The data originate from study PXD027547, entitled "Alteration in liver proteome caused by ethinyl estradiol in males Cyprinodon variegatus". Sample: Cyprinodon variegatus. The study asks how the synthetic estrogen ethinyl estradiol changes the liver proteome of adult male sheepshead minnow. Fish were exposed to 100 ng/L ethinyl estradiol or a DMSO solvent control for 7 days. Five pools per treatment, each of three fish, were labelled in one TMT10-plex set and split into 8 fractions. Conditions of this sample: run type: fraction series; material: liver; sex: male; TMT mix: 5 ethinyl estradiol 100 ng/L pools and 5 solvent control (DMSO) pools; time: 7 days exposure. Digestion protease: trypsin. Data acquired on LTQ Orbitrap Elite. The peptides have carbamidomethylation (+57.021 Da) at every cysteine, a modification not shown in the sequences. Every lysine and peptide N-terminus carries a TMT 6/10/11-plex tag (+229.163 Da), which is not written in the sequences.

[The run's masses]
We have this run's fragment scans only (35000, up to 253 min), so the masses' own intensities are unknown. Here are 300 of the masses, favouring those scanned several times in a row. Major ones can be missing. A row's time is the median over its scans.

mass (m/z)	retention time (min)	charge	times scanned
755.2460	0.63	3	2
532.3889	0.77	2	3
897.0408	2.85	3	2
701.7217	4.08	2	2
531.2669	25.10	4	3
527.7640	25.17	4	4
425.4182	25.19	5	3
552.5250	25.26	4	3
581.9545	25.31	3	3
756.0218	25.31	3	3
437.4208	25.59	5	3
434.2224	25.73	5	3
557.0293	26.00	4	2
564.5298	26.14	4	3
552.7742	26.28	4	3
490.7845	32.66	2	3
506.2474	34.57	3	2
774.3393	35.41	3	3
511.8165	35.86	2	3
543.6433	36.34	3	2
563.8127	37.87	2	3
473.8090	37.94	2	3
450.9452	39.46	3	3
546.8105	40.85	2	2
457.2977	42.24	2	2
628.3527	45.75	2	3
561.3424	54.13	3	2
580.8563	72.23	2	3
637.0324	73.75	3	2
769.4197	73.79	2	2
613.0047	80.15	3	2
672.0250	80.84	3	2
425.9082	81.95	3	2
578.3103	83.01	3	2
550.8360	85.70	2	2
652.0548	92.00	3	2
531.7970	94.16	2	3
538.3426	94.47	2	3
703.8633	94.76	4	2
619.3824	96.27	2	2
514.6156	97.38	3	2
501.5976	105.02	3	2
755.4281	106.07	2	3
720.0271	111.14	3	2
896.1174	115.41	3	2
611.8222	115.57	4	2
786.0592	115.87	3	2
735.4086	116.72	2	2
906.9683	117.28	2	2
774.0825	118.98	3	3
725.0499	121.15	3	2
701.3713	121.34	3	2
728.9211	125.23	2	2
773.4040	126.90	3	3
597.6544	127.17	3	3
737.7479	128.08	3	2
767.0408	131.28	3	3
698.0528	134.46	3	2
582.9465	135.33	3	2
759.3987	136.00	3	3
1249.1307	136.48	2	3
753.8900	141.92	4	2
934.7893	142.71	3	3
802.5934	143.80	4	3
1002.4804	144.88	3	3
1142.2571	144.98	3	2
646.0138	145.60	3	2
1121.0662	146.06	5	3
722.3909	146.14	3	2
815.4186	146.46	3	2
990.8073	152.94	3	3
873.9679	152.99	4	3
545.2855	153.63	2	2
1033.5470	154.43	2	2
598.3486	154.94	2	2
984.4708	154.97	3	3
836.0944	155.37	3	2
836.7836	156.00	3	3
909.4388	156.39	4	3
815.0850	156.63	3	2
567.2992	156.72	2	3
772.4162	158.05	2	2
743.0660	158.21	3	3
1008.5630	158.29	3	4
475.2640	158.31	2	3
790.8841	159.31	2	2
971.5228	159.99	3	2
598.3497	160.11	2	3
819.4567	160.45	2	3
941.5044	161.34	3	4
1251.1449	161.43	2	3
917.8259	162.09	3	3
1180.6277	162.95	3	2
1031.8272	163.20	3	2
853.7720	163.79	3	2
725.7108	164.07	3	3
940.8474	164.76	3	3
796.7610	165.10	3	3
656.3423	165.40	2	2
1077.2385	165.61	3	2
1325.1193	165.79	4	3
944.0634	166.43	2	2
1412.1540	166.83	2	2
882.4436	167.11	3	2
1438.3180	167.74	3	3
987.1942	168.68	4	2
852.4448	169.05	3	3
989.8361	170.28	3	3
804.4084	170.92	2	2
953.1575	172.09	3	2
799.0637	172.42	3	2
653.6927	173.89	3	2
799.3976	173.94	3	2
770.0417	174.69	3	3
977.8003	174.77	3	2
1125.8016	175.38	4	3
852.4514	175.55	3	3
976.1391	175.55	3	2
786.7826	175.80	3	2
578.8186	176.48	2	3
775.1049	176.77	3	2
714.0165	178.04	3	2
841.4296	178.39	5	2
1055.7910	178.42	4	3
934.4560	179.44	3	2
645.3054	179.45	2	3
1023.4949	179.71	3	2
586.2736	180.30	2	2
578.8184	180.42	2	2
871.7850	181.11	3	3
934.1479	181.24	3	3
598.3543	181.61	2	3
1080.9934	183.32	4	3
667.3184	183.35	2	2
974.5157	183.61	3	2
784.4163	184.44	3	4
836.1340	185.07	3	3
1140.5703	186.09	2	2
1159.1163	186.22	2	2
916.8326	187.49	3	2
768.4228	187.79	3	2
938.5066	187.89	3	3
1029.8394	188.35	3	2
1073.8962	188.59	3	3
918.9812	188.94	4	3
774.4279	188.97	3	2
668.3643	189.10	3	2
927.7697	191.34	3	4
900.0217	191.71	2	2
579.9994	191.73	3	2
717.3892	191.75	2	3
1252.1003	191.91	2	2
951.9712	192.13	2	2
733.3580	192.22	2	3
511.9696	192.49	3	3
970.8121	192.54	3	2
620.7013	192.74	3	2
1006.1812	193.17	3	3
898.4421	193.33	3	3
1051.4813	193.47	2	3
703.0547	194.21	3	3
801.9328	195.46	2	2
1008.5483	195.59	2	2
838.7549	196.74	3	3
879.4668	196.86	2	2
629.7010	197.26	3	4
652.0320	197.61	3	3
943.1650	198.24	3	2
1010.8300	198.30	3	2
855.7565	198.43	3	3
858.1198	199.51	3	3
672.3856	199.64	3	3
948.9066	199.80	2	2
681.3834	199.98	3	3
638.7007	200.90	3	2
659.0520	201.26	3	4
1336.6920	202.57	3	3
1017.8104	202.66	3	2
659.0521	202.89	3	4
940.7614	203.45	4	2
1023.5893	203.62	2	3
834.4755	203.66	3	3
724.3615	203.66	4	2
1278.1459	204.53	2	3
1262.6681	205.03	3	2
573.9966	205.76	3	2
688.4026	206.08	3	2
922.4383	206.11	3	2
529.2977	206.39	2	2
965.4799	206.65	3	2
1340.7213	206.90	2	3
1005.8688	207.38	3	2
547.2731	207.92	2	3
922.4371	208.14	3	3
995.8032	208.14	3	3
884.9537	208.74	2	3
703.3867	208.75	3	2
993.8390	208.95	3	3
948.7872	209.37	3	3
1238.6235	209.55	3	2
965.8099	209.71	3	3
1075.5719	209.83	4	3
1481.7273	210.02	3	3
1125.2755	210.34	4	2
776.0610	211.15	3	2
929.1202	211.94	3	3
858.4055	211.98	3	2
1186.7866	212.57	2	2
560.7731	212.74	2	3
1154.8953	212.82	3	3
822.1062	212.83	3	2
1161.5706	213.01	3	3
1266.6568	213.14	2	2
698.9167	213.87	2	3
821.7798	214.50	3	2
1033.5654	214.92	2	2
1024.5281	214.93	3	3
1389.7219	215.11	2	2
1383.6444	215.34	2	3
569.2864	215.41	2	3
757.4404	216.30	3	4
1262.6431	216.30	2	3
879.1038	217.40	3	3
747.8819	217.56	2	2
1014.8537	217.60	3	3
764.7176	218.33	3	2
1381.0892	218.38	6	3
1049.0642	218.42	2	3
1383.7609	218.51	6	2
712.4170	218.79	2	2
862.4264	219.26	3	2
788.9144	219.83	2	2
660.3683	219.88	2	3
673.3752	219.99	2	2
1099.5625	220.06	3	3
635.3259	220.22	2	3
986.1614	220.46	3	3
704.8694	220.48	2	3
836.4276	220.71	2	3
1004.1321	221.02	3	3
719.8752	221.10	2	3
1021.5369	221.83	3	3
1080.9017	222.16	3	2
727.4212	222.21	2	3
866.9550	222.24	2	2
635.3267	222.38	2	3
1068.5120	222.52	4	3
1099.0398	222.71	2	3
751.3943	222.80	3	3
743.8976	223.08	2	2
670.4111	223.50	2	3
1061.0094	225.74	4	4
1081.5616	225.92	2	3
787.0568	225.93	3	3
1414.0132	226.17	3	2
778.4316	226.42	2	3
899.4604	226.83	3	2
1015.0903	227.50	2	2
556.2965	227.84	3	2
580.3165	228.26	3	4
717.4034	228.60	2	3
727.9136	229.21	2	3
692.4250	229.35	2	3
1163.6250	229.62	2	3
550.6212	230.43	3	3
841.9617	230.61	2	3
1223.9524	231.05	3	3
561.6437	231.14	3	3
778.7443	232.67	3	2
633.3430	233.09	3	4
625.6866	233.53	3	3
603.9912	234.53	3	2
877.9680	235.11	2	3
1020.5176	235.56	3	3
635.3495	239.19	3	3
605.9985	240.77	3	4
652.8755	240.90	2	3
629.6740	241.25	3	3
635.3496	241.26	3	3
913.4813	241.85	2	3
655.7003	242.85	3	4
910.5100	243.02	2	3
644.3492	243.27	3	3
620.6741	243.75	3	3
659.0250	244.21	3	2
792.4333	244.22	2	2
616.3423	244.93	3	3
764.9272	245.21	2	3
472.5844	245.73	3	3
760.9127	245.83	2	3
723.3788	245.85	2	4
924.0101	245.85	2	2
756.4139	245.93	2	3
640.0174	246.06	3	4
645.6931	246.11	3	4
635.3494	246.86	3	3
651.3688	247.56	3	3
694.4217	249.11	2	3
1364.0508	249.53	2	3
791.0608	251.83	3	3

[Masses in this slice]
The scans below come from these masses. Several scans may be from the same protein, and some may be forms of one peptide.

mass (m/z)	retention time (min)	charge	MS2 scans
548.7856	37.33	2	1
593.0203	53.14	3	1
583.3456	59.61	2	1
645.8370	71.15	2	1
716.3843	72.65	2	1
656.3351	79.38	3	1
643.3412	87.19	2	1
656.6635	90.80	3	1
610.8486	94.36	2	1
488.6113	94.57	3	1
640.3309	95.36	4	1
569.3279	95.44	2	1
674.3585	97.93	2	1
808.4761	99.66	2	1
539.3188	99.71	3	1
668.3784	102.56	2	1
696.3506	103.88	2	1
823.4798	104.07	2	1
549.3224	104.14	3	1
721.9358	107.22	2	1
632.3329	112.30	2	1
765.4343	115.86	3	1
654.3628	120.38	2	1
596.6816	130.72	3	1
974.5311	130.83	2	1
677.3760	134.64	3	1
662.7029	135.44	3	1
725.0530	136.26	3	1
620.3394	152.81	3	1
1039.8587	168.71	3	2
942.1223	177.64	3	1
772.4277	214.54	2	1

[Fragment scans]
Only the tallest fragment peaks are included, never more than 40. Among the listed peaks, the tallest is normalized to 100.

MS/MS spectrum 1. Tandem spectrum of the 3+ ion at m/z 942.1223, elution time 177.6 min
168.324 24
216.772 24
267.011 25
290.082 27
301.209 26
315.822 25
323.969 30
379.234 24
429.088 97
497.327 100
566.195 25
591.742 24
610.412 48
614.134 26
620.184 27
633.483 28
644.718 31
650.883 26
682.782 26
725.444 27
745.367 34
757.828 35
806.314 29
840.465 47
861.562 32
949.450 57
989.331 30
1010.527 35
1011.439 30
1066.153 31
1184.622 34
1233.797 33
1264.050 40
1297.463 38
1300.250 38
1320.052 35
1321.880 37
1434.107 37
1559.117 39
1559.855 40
Interpretation: APVLDDSTVSQLCEMGFPLEACR, 0.90
Source protein: Ubiquitin carboxyl-terminal hydrolase (A0A3Q2EJ61)
Fragment matches:
* 301.209 = b1
* 497.327 = b3
* 610.412 = b4
* 725.444 = b5
* 745.367 = y6
* 840.465 = b6
* 949.450 = y8
* 1010.527 = b8-H2O

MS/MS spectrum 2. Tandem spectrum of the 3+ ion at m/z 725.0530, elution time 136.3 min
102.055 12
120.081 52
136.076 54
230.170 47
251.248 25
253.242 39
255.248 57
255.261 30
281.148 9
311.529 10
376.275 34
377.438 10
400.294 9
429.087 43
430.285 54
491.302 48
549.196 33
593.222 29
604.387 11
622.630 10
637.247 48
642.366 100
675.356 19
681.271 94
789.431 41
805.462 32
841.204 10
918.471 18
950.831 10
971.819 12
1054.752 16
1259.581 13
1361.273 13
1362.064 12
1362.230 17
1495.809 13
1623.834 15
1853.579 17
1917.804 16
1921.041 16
Interpretation: TVPDFESTYVSNIDK, 0.99
Source protein: Ubiquitin carboxyl-terminal hydrolase (A0A3Q2EJ61)
Fragment matches:
* 102.055 = immonium E
* 120.081 = immonium F
* 136.076 = immonium Y
* 230.170 = intact tag
* 376.275 = y1
* 430.285 = b2
* 491.302 = y2
* 604.387 = y3
* 642.366 = b4
* 789.431 = b5
* 805.462 = y5
* 918.471 = b6

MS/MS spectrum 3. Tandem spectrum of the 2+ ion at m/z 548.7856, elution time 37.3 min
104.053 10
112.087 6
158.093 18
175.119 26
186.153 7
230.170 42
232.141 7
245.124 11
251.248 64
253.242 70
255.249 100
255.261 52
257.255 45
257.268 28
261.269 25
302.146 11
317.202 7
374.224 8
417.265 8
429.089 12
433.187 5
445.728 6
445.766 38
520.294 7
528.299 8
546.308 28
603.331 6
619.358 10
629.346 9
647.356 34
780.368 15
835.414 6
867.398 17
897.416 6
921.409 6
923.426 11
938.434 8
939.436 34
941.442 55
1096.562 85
Interpretation: SGATTMGSR, 0.99
Source protein: Acyl-CoA dehydrogenase family member 11-like (A0A3Q2CU91)
Fragment matches:
* 104.053 = immonium M
* 112.087 = immonium R-NH3
* 158.093 = y1-NH3
* 175.119 = y1
* 230.170 = intact tag
* 245.124 = y2-NH3
* 302.146 = y3-NH3
* 317.202 = b1
* 374.224 = b2
* 417.265 = a3
* 433.187 = y4-NH3
* 528.299 = b4-H2O
* 546.308 = b4
* 619.358 = a5
* 629.346 = b5-H2O
* 647.356 = b5
* 780.368 = y8
* 835.414 = b7
* 1096.562 = prec

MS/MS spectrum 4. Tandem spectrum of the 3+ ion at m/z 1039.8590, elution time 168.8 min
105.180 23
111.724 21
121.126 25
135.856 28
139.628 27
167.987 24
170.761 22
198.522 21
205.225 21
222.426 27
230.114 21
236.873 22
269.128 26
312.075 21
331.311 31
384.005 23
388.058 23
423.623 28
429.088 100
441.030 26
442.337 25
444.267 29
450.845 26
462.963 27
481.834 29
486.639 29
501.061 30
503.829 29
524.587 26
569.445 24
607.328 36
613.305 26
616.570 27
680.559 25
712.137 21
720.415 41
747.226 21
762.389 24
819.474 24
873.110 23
Interpretation: VDYIVQLPVPMDQATNTEELQEAER, 0.60
Source protein: Ubiquitin carboxyl-terminal hydrolase (A0A3Q2EJ61), if the peptide is right
Fragment matches:
* 444.267 = b2
* 607.328 = b3
* 720.415 = b4
* 819.474 = b5

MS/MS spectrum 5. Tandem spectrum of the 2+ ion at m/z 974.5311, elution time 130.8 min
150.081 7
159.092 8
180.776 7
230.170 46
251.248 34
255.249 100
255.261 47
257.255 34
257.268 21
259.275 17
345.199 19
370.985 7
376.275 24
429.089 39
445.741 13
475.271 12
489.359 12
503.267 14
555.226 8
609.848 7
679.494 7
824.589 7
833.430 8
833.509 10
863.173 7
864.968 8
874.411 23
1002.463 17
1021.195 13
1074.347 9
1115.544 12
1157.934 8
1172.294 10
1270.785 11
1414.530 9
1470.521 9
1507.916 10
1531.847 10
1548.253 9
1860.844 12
Interpretation: DSANQEQLWSALK, 0.99
Source protein: allantoinase (A0A3Q2G0D7)
Fragment matches:
* 159.092 = immonium W
* 230.170 = intact tag
* 345.199 = b1
* 376.275 = y1
* 475.271 = a3
* 489.359 = y2
* 503.267 = b3
* 833.509 = y5
* 874.411 = b6
* 1002.463 = b7
* 1115.544 = b8

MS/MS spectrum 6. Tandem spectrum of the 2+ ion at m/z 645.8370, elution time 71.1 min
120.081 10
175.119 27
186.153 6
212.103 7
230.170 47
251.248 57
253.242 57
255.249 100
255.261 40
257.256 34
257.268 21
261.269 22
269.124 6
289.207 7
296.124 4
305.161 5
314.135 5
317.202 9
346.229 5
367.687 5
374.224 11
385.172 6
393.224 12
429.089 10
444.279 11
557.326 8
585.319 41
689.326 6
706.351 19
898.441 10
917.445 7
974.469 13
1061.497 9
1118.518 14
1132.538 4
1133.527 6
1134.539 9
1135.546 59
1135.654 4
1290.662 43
Interpretation: SGPNPSEAFR, 0.99
Source protein: Ubiquitin carboxyl-terminal hydrolase (A0A3Q2EJ61)
Fragment matches:
* 120.081 = immonium F
* 175.119 = y1
* 230.170 = intact tag
* 269.124 = int. GPN
* 289.207 = a1
* 296.124 = int. PSE-H2O
* 305.161 = y2-NH3
* 314.135 = int. PSE
* 317.202 = b1
* 346.229 = a2
* 374.224 = b2
* 385.172 = int. PSEA
* 393.224 = y3
* 557.326 = a4
* 585.319 = b4
* 689.326 = y6-NH3
* 706.351 = y6
* 898.441 = b7
* 917.445 = y8
* 974.469 = y9
* 1290.662 = prec

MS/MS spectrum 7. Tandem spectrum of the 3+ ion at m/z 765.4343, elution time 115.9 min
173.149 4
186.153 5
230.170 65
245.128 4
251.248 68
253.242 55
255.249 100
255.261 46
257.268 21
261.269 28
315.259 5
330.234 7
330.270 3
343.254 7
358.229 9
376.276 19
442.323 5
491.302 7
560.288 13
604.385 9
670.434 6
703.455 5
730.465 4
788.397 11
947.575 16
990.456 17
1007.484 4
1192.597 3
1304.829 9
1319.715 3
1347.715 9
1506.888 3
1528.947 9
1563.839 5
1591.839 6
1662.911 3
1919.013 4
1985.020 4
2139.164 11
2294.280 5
Interpretation: QSDLDSDKPFVLDK, 0.99
Source protein: 3-hydroxyisobutyryl-CoA hydrolase (A0A3Q2EJ06)
Fragment matches:
* 230.170 = intact tag
* 330.234 = a1
* 358.229 = b1
* 376.276 = y1
* 491.302 = y2
* 560.288 = b3
* 604.385 = y3
* 703.455 = y4
* 788.397 = b5
* 947.575 = y6
* 990.456 = b7
* 1304.829 = y7
* 1319.715 = a8
* 1347.715 = b8
* 1506.888 = y9
* 1563.839 = a10
* 1591.839 = b10
* 1919.013 = b13
* 2294.280 = prec

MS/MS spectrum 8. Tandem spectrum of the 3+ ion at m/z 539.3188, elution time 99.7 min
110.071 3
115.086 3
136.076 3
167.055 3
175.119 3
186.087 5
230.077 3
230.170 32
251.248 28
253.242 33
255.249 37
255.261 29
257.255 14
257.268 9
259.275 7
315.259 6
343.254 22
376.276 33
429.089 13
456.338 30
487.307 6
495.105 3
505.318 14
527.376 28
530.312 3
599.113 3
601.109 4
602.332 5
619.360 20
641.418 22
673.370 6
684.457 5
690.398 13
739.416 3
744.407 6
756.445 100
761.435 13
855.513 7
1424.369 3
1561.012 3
Interpretation: LLANDVAANEK, 0.99
Source protein: Retinol dehydrogenase 12-like (A0A3Q2E8M3)
Fragment matches:
* 186.087 = int. AN
* 230.077 = int. ND
* 230.170 = intact tag
* 315.259 = a1
* 343.254 = b1
* 376.276 = y1
* 456.338 = b2
* 487.307 = y2-H2O
* 505.318 = y2
* 527.376 = b3
* 602.332 = y3-NH3
* 619.360 = y3
* 641.418 = b4
* 673.370 = y4-NH3
* 690.398 = y4
* 739.416 = b5-NH3
* 744.407 = y5-NH3
* 756.445 = b5
* 761.435 = y5
* 855.513 = b6

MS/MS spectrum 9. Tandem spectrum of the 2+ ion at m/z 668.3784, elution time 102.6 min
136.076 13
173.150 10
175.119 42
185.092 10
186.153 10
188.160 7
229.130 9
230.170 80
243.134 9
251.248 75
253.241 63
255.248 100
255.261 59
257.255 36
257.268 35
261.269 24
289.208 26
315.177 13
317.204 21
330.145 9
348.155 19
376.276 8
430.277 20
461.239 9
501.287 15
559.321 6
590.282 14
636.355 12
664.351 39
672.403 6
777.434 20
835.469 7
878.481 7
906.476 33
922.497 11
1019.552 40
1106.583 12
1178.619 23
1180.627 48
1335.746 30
Interpretation: SPSYLELAAR, 0.99
Source protein: Acyl-CoA dehydrogenase family member 11-like (A0A3Q2CU91)
Fragment matches:
* 136.076 = immonium Y
* 175.119 = y1
* 229.130 = y2-NH3
* 230.170 = intact tag
* 289.208 = a1
* 317.204 = b1
* 330.145 = int. PSY-H2O
* 348.155 = int. PSY
* 430.277 = y4
* 461.239 = int. PSYL
* 501.287 = b3
* 559.321 = y5
* 590.282 = int. PSYLE
* 636.355 = a4
* 664.351 = b4
* 672.403 = y6
* 777.434 = b5
* 835.469 = y7
* 878.481 = a6
* 906.476 = b6
* 922.497 = y8
* 1019.552 = b7
* 1335.746 = prec

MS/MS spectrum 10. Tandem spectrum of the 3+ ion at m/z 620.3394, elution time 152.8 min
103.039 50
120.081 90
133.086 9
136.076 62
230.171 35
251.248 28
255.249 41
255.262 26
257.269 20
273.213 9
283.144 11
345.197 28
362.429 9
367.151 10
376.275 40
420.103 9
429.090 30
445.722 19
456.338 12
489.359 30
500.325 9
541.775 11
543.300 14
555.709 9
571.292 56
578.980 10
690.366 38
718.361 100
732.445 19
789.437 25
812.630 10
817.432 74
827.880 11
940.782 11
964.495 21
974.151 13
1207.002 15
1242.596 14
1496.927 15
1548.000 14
Interpretation: DPEFVFYDQLK, 0.99
Source protein: BOS complex subunit NCLN (A0A3Q2G5M2)
Fragment matches:
* 120.081 = immonium F
* 136.076 = immonium Y
* 230.171 = intact tag
* 345.197 = b1
* 376.275 = y1
* 489.359 = y2
* 543.300 = a3
* 571.292 = b3
* 690.366 = a4
* 718.361 = b4
* 732.445 = y4
* 789.437 = a5
* 817.432 = b5
* 964.495 = b6
* 1242.596 = b8

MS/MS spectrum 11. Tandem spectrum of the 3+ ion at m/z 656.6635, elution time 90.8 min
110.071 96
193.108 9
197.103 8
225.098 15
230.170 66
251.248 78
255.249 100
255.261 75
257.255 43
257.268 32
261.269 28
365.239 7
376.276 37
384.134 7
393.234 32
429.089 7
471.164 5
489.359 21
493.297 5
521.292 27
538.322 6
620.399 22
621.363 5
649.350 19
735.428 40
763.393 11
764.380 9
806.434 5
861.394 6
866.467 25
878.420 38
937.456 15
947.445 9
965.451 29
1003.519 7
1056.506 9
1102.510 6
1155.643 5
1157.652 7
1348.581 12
Interpretation: YQQNN(deam)SHMDMLK, 0.75 or YQQN(deam)NSHMDMLK, 0.25
Source protein: 5-formyltetrahydrofolate cyclo-ligase (A0A3Q2DNC6)
Fragment matches, taking the likeliest candidate:
* 110.071 = immonium H
* 197.103 = int. SH-CO
* 225.098 = int. SH
* 230.170 = intact tag
* 365.239 = a1
* 376.276 = y1
* 384.134 = int. HMD
* 393.234 = b1
* 471.164 = int. N(deam)SHM
* 489.359 = y2
* 493.297 = a2
* 521.292 = b2
* 620.399 = y3
* 649.350 = b3
* 735.428 = y4
* 763.393 = b4
* 861.394 = b5-NH3
* 866.467 = y5
* 878.420 = b5
* 937.456 = a6
* 947.445 = b6-H2O
* 965.451 = b6
* 1003.519 = y6
* 1102.510 = b7
* 1348.581 = b9

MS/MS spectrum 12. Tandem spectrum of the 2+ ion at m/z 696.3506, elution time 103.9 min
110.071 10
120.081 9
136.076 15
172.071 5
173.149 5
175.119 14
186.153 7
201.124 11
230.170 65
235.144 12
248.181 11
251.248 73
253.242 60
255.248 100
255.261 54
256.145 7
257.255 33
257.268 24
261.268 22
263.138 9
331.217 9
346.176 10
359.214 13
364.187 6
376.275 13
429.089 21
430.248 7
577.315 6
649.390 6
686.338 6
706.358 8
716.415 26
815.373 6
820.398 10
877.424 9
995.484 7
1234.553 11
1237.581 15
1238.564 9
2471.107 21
Interpretation: EAFENGPWGR, 0.90
Source protein: 10-formyltetrahydrofolate dehydrogenase (A0A3Q2EJ96)
Fragment matches:
* 120.081 = immonium F
* 175.119 = y1
* 230.170 = intact tag
* 331.217 = a1
* 359.214 = b1
* 430.248 = b2
* 577.315 = b3
* 686.338 = y6
* 706.358 = b4
* 815.373 = y7
* 820.398 = b5
* 877.424 = b6

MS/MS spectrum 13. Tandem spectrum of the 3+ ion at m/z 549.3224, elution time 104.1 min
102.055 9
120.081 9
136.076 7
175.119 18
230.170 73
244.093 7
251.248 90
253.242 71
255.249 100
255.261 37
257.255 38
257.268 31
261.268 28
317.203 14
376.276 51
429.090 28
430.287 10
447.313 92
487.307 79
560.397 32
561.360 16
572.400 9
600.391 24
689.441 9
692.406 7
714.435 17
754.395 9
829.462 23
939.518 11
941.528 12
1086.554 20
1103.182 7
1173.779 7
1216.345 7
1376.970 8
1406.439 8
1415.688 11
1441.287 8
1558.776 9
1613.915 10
Interpretation: SLGLNDQEIAK, 0.99
Source protein: Leucine--tRNA ligase, cytoplasmic (A0A3Q2D199)
Fragment matches:
* 102.055 = immonium E
* 230.170 = intact tag
* 317.203 = b1
* 376.276 = y1
* 430.287 = b2
* 447.313 = y2
* 487.307 = b3
* 560.397 = y3
* 572.400 = a4
* 600.391 = b4
* 689.441 = y4
* 714.435 = b5
* 829.462 = b6
* 939.518 = b7-H2O
* 1086.554 = b8

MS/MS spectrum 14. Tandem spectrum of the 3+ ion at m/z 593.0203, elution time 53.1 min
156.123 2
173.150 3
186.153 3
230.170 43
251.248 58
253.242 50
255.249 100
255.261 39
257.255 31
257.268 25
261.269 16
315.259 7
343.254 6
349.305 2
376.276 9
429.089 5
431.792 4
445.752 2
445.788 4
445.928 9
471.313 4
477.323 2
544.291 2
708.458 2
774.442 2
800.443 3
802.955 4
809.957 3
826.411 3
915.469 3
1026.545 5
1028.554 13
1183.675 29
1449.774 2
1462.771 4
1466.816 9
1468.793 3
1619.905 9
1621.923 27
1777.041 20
Interpretation: IQSQNDKEK, 0.90
Source protein: Leucine--tRNA ligase, cytoplasmic (A0A3Q2D199)
Fragment matches:
* 230.170 = intact tag
* 315.259 = a1
* 343.254 = b1
* 376.276 = y1
* 431.792 = y3(2+)
* 471.313 = b2
* 800.443 = b5
* 915.469 = b6
* 1777.041 = prec

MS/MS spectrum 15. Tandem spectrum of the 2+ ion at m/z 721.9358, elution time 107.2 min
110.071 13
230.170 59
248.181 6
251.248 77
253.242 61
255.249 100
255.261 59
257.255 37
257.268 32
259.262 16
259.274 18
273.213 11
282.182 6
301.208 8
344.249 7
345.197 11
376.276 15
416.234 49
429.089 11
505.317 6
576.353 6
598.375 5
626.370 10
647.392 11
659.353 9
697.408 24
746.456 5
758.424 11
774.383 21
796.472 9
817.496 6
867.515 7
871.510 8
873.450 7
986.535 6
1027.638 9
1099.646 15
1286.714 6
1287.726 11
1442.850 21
Interpretation: ADPLAVAAEK, 0.99
Source protein: 10-formyltetrahydrofolate dehydrogenase (A0A3Q2EJ96)
Fragment matches:
* 230.170 = intact tag
* 273.213 = a1
* 282.182 = int. PLA
* 301.208 = b1
* 376.276 = y1
* 416.234 = b2
* 505.317 = y2
* 576.353 = y3
* 598.375 = a4
* 626.370 = b4
* 647.392 = y4
* 697.408 = b5
* 746.456 = y5
* 796.472 = b6
* 817.496 = y6
* 867.515 = b7
* 1027.638 = y8

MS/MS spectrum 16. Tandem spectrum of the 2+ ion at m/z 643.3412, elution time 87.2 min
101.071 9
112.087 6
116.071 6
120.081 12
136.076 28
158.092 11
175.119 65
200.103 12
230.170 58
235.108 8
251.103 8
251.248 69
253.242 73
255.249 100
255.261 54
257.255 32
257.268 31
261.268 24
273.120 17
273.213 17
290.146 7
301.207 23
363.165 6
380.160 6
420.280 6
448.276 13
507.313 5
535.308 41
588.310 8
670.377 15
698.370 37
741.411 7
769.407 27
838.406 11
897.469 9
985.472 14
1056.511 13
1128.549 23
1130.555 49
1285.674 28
Interpretation: AFSYAQVDR, 0.99
Source protein: Long-chain-fatty-acid--CoA ligase (A0A3Q2E8G2)
Fragment matches:
* 101.071 = immonium Q
* 112.087 = immonium R-NH3
* 120.081 = immonium F
* 136.076 = immonium Y
* 158.092 = y1-NH3
* 175.119 = y1
* 230.170 = intact tag
* 273.120 = y2-NH3
* 273.213 = a1
* 290.146 = y2
* 301.207 = b1
* 363.165 = int. YAQ
* 420.280 = a2
* 448.276 = b2
* 507.313 = a3
* 535.308 = b3
* 588.310 = y5
* 670.377 = a4
* 698.370 = b4
* 741.411 = a5
* 769.407 = b5
* 838.406 = y7
* 897.469 = b6
* 985.472 = y8
* 1285.674 = prec

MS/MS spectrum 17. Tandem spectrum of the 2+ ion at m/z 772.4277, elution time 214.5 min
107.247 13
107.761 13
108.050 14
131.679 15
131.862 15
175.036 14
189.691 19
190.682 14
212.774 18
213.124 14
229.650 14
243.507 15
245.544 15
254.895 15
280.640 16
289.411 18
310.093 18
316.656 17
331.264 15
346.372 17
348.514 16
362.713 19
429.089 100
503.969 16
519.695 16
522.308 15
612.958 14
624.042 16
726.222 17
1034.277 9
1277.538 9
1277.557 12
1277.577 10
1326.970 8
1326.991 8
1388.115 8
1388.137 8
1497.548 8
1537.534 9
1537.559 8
Interpretation: unassigned

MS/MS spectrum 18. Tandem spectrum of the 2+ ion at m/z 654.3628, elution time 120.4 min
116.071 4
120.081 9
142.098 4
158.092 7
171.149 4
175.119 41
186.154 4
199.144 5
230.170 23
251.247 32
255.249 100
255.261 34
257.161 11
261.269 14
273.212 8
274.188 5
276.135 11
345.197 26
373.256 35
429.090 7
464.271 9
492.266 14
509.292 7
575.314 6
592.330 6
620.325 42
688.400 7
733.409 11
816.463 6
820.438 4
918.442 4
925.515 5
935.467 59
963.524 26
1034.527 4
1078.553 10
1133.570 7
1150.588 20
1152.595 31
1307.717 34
Interpretation: DFQLSDVVR, 0.99
Source protein: allantoinase (A0A3Q2G0D7)
Fragment matches:
* 120.081 = immonium F
* 158.092 = y1-NH3
* 171.149 = int. VV-CO
* 175.119 = y1
* 199.144 = int. VV
* 230.170 = intact tag
* 257.161 = y2-NH3
* 274.188 = y2
* 276.135 = int. FQ
* 345.197 = b1
* 373.256 = y3
* 464.271 = a2
* 492.266 = b2
* 575.314 = y5
* 592.330 = a3
* 620.325 = b3
* 688.400 = y6
* 733.409 = b4
* 816.463 = y7
* 820.438 = b5
* 918.442 = b6-NH3
* 935.467 = b6
* 963.524 = y8
* 1034.527 = b7
* 1307.717 = prec

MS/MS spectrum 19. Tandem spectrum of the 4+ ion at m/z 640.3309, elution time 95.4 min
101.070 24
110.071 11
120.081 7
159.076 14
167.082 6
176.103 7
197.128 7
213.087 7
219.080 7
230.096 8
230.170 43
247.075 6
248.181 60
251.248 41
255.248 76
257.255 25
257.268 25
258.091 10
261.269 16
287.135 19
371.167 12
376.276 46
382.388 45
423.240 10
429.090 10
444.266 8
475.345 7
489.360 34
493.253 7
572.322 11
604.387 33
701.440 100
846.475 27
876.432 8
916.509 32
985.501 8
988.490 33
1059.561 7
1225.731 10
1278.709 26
Interpretation: TGQIDMVVSDHSPCTPDLK, 0.90
Source protein: allantoinase (A0A3Q2G0D7)
Fragment matches:
* 101.070 = immonium Q
* 110.071 = immonium H
* 230.170 = intact tag
* 376.276 = y1
* 489.360 = y2
* 604.387 = y3
* 701.440 = y4

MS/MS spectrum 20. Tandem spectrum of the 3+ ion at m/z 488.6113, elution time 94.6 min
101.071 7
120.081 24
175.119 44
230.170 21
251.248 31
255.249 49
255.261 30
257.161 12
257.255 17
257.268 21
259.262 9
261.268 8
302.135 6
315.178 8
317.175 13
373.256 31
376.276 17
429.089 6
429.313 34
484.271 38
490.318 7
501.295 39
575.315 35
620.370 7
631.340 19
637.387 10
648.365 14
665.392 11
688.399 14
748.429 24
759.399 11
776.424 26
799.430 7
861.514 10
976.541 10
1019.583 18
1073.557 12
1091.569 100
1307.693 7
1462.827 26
Against scan 18, the neutral mass is about 156.10 Da heavier. The peaks in common include scan 18's y1, y3, y5 and y6. Shifted by that mass: that scan's b1 to 501.295 (b2 here), b2 to 648.365 (b3 here), b3 to 776.424 (b4 here), b5 to 976.541 (b6 here), b6 to 1091.569 (b7 here).
Interpretation: RDFQLSDVVR, 0.99
Source protein: allantoinase (A0A3Q2G0D7)
Fragment matches:
* 101.071 = immonium Q
* 120.081 = immonium F
* 175.119 = y1
* 230.170 = intact tag
* 257.161 = y2-NH3
* 302.135 = int. SDV
* 373.256 = y3
* 484.271 = b2-NH3
* 501.295 = b2
* 575.315 = y5
* 620.370 = a3
* 631.340 = b3-NH3
* 648.365 = b3
* 688.399 = y6
* 748.429 = a4
* 759.399 = b4-NH3
* 776.424 = b4
* 799.430 = y7-NH3
* 976.541 = b6
* 1073.557 = b7-H2O
* 1091.569 = b7

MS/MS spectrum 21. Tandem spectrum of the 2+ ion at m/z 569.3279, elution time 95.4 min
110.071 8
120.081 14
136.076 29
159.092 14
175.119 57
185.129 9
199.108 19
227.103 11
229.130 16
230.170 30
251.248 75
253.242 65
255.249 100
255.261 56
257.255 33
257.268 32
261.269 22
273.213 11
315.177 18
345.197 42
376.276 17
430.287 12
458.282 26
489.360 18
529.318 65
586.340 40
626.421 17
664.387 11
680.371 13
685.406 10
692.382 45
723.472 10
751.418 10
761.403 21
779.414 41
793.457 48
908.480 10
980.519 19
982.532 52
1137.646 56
Interpretation: DLAYSLAR, 0.99
Source protein: Acyl-CoA dehydrogenase family member 11-like (A0A3Q2CU91)
Fragment matches:
* 136.076 = immonium Y
* 175.119 = y1
* 229.130 = y2-NH3
* 230.170 = intact tag
* 345.197 = b1
* 430.287 = a2
* 458.282 = b2
* 529.318 = b3
* 664.387 = a4
* 680.371 = y6
* 692.382 = b4
* 751.418 = a5
* 761.403 = b5-H2O
* 779.414 = b5
* 793.457 = y7
* 1137.646 = prec

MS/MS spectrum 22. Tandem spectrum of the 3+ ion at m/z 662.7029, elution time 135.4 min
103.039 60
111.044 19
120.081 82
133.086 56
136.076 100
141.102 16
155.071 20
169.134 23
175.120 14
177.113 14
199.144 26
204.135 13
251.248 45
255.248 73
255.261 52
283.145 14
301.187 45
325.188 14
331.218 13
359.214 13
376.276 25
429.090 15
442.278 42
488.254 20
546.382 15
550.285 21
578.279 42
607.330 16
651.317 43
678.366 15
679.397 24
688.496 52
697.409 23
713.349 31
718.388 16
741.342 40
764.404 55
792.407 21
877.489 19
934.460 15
Interpretation: EEYLLNNAIGTYK, 0.99
Source protein: 3-hydroxyisobutyryl-CoA hydrolase (A0A3Q2EJ06)
Fragment matches:
* 136.076 = immonium Y
* 331.218 = a1
* 359.214 = b1
* 376.276 = y1
* 488.254 = b2
* 651.317 = b3
* 679.397 = y4-H2O
* 697.409 = y4
* 764.404 = b4
* 877.489 = b5
Likely co-fragmented peptide: TSCYYFSEFEPVAR (3+, m/z 662.32): y1 175.120, y4 442.278, b3 578.279, y6 718.388, b4 741.342, y8 934.460

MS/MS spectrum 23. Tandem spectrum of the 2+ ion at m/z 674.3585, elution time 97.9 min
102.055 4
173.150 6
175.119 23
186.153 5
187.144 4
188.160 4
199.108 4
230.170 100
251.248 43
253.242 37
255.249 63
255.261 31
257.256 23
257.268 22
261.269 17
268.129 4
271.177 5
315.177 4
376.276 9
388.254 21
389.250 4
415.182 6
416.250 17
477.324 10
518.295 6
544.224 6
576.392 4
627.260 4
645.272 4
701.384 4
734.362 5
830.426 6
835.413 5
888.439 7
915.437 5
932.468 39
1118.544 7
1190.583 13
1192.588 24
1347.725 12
Interpretation: WPTSEETLR, 0.99
Source protein: Gap junction protein (A0A3Q2EJ10)
Fragment matches:
* 102.055 = immonium E
* 175.119 = y1
* 230.170 = intact tag
* 271.177 = y2-NH3
* 388.254 = a1
* 389.250 = y3
* 415.182 = int. PTSE
* 416.250 = b1
* 518.295 = y4
* 544.224 = int. PTSEE
* 645.272 = int. PTSEET
* 701.384 = b4
* 734.362 = y6
* 830.426 = b5
* 835.413 = y7
* 915.437 = y8-NH3
* 932.468 = y8

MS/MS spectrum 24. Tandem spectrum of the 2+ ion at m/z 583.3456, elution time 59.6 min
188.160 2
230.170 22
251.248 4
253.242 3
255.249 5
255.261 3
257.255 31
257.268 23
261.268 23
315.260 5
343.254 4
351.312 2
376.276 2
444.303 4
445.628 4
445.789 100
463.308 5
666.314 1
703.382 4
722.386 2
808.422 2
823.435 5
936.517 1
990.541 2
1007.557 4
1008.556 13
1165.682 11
Interpretation: ITGSDSK, 0.50
Source protein: Zona pellucida sperm-binding protein 3 (A0A3Q2E210), if the peptide is right
Fragment matches:
* 230.170 = intact tag
* 315.260 = a1
* 343.254 = b1
* 376.276 = y1
* 444.303 = b2
* 463.308 = y2
* 703.382 = b5
* 722.386 = y5
* 823.435 = y6
* 1165.682 = prec

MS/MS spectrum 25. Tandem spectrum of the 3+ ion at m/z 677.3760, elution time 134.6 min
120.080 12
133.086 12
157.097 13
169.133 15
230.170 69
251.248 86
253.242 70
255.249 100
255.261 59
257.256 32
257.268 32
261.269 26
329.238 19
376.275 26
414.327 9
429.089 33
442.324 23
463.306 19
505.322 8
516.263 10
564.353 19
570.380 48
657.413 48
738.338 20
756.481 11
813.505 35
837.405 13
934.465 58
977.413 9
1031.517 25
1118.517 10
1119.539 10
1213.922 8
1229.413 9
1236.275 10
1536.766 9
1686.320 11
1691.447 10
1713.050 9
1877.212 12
Interpretation: VIQSVGVSPPVEEAFSR, 0.99
Source protein: Acyl-CoA dehydrogenase family member 11-like (A0A3Q2CU91)
Fragment matches:
* 120.080 = immonium F
* 230.170 = intact tag
* 329.238 = b1
* 414.327 = a2
* 442.324 = b2
* 516.263 = y9(2+)
* 570.380 = b3
* 657.413 = b4
* 738.338 = y6
* 756.481 = b5
* 813.505 = b6
* 837.405 = y7
* 934.465 = y8
* 1031.517 = y9

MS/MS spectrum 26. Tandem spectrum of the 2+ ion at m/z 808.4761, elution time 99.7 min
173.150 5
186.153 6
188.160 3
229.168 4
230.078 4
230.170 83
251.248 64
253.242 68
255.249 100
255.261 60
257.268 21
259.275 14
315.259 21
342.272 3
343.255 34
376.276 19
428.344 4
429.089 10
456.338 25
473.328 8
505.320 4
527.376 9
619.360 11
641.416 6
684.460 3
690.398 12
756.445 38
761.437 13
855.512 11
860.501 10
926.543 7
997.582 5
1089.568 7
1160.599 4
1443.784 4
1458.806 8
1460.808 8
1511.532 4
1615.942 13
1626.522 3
The same neutral mass as scan 8, in a different charge state and at about the same time. The peaks in common include scan 8's b4, b5, b6, y1, y2, y3, y4 and y5.
Interpretation: LLANDVAANEK, 0.99
Source protein: Retinol dehydrogenase 12-like (A0A3Q2E8M3)
Fragment matches:
* 230.170 = intact tag
* 315.259 = a1
* 343.255 = b1
* 376.276 = y1
* 428.344 = a2
* 456.338 = b2
* 505.320 = y2
* 527.376 = b3
* 619.360 = y3
* 641.416 = b4
* 690.398 = y4
* 756.445 = b5
* 761.437 = y5
* 855.512 = b6
* 860.501 = y6
* 926.543 = b7
* 997.582 = b8
* 1089.568 = y8
* 1160.599 = y9
* 1615.942 = prec

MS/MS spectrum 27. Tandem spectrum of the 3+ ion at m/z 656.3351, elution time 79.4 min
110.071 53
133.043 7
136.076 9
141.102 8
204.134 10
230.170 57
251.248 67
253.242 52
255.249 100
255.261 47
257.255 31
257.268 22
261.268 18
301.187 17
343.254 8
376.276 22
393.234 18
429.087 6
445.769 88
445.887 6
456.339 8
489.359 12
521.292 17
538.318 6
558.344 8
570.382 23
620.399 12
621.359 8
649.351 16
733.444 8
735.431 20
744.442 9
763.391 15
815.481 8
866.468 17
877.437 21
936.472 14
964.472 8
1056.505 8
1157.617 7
Interpretation: YQQNNSHMDMLK, 0.99
Source protein: 5-formyltetrahydrofolate cyclo-ligase (A0A3Q2DNC6)
Fragment matches:
* 110.071 = immonium H
* 136.076 = immonium Y
* 230.170 = intact tag
* 376.276 = y1
* 393.234 = b1
* 489.359 = y2
* 521.292 = b2
* 620.399 = y3
* 621.359 = a3
* 649.351 = b3
* 735.431 = y4
* 763.391 = b4
* 866.468 = y5
* 877.437 = b5
* 936.472 = a6
* 964.472 = b6

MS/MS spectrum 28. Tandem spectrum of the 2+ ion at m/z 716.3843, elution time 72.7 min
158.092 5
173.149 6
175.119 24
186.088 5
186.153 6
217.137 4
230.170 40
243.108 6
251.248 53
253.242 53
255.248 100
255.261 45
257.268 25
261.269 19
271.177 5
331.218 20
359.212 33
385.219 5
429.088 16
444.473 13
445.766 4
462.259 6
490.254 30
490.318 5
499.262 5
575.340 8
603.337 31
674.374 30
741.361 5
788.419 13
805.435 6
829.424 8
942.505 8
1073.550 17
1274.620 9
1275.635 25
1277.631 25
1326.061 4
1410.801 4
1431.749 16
Interpretation: EMIANQNNLR, 0.99
Source protein: Leucine--tRNA ligase, cytoplasmic (A0A3Q2D199)
Fragment matches:
* 158.092 = y1-NH3
* 175.119 = y1
* 230.170 = intact tag
* 271.177 = y2-NH3
* 331.218 = a1
* 359.212 = b1
* 385.219 = y3-NH3
* 462.259 = a2
* 490.254 = b2
* 499.262 = y4-NH3
* 575.340 = a3
* 603.337 = b3
* 674.374 = b4
* 741.361 = y6-NH3
* 788.419 = b5
* 829.424 = y7
* 942.505 = y8
* 1073.550 = y9
* 1431.749 = prec

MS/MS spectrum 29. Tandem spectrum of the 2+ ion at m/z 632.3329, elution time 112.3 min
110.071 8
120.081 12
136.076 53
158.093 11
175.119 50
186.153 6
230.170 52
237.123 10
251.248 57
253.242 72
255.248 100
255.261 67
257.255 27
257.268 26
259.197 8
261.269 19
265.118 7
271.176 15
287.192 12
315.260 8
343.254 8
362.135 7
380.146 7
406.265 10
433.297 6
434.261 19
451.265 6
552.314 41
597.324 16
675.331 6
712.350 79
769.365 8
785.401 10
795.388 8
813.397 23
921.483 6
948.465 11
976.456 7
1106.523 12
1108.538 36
Interpretation: GFYDTYLR, 0.99
Source protein: 5-formyltetrahydrofolate cyclo-ligase (A0A3Q2DNC6)
Fragment matches:
* 120.081 = immonium F
* 136.076 = immonium Y
* 158.093 = y1-NH3
* 175.119 = y1
* 230.170 = intact tag
* 259.197 = a1
* 271.176 = y2-NH3
* 287.192 = b1
* 362.135 = int. YDT-H2O
* 380.146 = int. YDT
* 406.265 = a2
* 434.261 = b2
* 451.265 = y3
* 552.314 = y4
* 597.324 = b3
* 712.350 = b4
* 785.401 = a5
* 795.388 = b5-H2O
* 813.397 = b5
* 948.465 = a6
* 976.456 = b6

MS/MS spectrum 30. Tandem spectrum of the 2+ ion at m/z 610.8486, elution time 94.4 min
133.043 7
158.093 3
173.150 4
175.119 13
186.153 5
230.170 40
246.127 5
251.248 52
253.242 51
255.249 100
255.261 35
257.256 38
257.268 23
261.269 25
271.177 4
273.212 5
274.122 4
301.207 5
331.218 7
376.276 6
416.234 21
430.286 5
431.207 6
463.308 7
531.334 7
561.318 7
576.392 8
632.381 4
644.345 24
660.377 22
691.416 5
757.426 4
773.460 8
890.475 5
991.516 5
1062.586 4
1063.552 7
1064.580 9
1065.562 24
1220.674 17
Interpretation: TVTELCLR, 0.90
Source protein: allantoinase (A0A3Q2G0D7)
Fragment matches:
* 133.043 = immonium C(cam)
* 158.093 = y1-NH3
* 175.119 = y1
* 230.170 = intact tag
* 271.177 = y2-NH3
* 331.218 = b1
* 430.286 = b2
* 431.207 = y3-NH3
* 531.334 = b3
* 561.318 = y4
* 632.381 = a4
* 660.377 = b4
* 773.460 = b5
* 890.475 = y7

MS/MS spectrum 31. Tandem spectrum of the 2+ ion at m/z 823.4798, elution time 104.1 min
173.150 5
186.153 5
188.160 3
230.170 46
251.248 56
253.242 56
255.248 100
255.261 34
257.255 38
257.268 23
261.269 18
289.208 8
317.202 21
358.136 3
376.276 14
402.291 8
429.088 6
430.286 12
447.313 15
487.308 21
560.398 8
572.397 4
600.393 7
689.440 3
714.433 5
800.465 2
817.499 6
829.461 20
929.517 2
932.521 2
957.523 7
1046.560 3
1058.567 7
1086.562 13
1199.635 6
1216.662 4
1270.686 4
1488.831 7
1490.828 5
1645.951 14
The same neutral mass as scan 13, at another charge and at about the same time. Shared peaks include that scan's b4, b5, b6, b8, y1, y2, y3 and y4.
Interpretation: SLGLNDQEIAK, 0.99
Source protein: Leucine--tRNA ligase, cytoplasmic (A0A3Q2D199)
Fragment matches:
* 230.170 = intact tag
* 289.208 = a1
* 317.202 = b1
* 358.136 = int. NDQ
* 376.276 = y1
* 402.291 = a2
* 430.286 = b2
* 447.313 = y2
* 487.308 = b3
* 560.398 = y3
* 572.397 = a4
* 600.393 = b4
* 689.440 = y4
* 714.433 = b5
* 800.465 = y5-NH3
* 817.499 = y5
* 829.461 = b6
* 932.521 = y6
* 957.523 = b7
* 1046.560 = y7
* 1058.567 = a8
* 1086.562 = b8
* 1270.686 = b10
* 1645.951 = prec

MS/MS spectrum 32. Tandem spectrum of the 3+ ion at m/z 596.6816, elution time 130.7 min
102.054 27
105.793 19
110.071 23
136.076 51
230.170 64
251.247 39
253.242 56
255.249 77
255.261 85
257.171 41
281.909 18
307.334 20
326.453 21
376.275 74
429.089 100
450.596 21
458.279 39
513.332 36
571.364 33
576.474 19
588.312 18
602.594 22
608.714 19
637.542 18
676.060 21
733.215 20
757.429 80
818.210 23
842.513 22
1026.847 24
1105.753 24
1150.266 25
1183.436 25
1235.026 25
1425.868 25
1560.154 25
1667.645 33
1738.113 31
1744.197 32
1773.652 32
Interpretation: EVLEGLEYLHK, 0.65
Source protein: non-specific serine/threonine protein kinase (A0A3Q2D2P8), if the peptide is right
Fragment matches:
* 102.054 = immonium E
* 110.071 = immonium H
* 136.076 = immonium Y
* 230.170 = intact tag
* 257.171 = y2(2+)
* 376.275 = y1
* 458.279 = b2
* 513.332 = y2
* 571.364 = b3
* 757.429 = b5

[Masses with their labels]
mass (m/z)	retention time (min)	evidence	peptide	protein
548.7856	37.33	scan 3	SGATTMGSR	Acyl-CoA dehydrogenase family member 11-like (A0A3Q2CU91)
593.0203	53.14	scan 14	IQSQNDKEK	Leucine--tRNA ligase, cytoplasmic (A0A3Q2D199)
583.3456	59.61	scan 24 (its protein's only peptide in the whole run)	ITGSDSK (uncertain)	Zona pellucida sperm-binding protein 3 (A0A3Q2E210), if the peptide is right (rests on one peptide)
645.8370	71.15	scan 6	SGPNPSEAFR	Ubiquitin carboxyl-terminal hydrolase (A0A3Q2EJ61)
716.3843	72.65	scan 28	EMIANQNNLR	Leucine--tRNA ligase, cytoplasmic (A0A3Q2D199)
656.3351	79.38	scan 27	YQQNNSHMDMLK	5-formyltetrahydrofolate cyclo-ligase (A0A3Q2DNC6)
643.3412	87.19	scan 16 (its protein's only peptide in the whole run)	AFSYAQVDR	Long-chain-fatty-acid--CoA ligase (A0A3Q2E8G2) (rests on one peptide)
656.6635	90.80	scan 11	YQQNN(deam)SHMDMLK (site uncertain)	5-formyltetrahydrofolate cyclo-ligase (A0A3Q2DNC6)
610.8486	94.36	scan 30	TVTELCLR	allantoinase (A0A3Q2G0D7)
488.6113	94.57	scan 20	RDFQLSDVVR	allantoinase (A0A3Q2G0D7)
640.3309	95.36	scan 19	TGQIDMVVSDHSPCTPDLK	allantoinase (A0A3Q2G0D7)
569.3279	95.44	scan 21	DLAYSLAR	Acyl-CoA dehydrogenase family member 11-like (A0A3Q2CU91)
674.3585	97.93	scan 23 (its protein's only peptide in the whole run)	WPTSEETLR	Gap junction protein (A0A3Q2EJ10) (rests on one peptide)
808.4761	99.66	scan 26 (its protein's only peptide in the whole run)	LLANDVAANEK	Retinol dehydrogenase 12-like (A0A3Q2E8M3) (rests on one peptide)
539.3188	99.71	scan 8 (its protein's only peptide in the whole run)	LLANDVAANEK	Retinol dehydrogenase 12-like (A0A3Q2E8M3) (rests on one peptide)
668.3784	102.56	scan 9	SPSYLELAAR	Acyl-CoA dehydrogenase family member 11-like (A0A3Q2CU91)
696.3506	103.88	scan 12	EAFENGPWGR	10-formyltetrahydrofolate dehydrogenase (A0A3Q2EJ96)
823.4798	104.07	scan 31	SLGLNDQEIAK	Leucine--tRNA ligase, cytoplasmic (A0A3Q2D199)
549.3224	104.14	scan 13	SLGLNDQEIAK	Leucine--tRNA ligase, cytoplasmic (A0A3Q2D199)
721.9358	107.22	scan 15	ADPLAVAAEK	10-formyltetrahydrofolate dehydrogenase (A0A3Q2EJ96)
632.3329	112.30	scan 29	GFYDTYLR	5-formyltetrahydrofolate cyclo-ligase (A0A3Q2DNC6)
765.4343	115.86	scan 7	QSDLDSDKPFVLDK	3-hydroxyisobutyryl-CoA hydrolase (A0A3Q2EJ06)
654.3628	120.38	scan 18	DFQLSDVVR	allantoinase (A0A3Q2G0D7)
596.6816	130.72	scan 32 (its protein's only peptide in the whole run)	EVLEGLEYLHK (uncertain)	non-specific serine/threonine protein kinase (A0A3Q2D2P8), if the peptide is right (rests on one peptide)
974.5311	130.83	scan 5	DSANQEQLWSALK	allantoinase (A0A3Q2G0D7)
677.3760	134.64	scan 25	VIQSVGVSPPVEEAFSR	Acyl-CoA dehydrogenase family member 11-like (A0A3Q2CU91)
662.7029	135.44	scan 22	EEYLLNNAIGTYK	3-hydroxyisobutyryl-CoA hydrolase (A0A3Q2EJ06)
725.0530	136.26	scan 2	TVPDFESTYVSNIDK	Ubiquitin carboxyl-terminal hydrolase (A0A3Q2EJ61)
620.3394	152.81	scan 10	DPEFVFYDQLK	BOS complex subunit NCLN (A0A3Q2G5M2)
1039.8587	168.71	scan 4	VDYIVQLPVPMDQATNTEELQEAER (uncertain)	Ubiquitin carboxyl-terminal hydrolase (A0A3Q2EJ61), if the peptide is right
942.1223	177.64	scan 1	APVLDDSTVSQLCEMGFPLEACR	Ubiquitin carboxyl-terminal hydrolase (A0A3Q2EJ61)
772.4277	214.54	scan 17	no label	-

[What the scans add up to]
- Scans 1, 2 and 6: 3 peptides of Ubiquitin carboxyl-terminal hydrolase (A0A3Q2EJ61). These scans cover residues 344-358, 451-460 and 625-647 of its 829 residues. Scan 4 may belong here too.
- Scans 3, 9, 21 and 25: 4 peptides of Acyl-CoA dehydrogenase family member 11-like (A0A3Q2CU91). These scans cover residues 204-220, 288-296 and 560-577 of its 635 residues.
- Scans 5, 18, 19, 20 and 30: 5 peptides of allantoinase (A0A3Q2G0D7). These scans cover residues 226-233, 293-324 and 355-364 of its 460 residues.
- Scans 7 and 22: 2 peptides of 3-hydroxyisobutyryl-CoA hydrolase (A0A3Q2EJ06). These scans cover residues 116-128 and 246-259 of its 382 residues.
- Scans 11, 27 and 29: 2 peptides of 5-formyltetrahydrofolate cyclo-ligase (A0A3Q2DNC6). These scans cover residues 103-114 and 172-179 of its 221 residues.
- Scans 12 and 15: 2 peptides of 10-formyltetrahydrofolate dehydrogenase (A0A3Q2EJ96). These scans cover residues 62-71 and 492-501 of its 924 residues.
- Scans 13, 14, 28 and 31: 3 peptides of Leucine--tRNA ligase, cytoplasmic (A0A3Q2D199). These scans cover residues 162-172, 457-465 and 782-791 of its 1182 residues.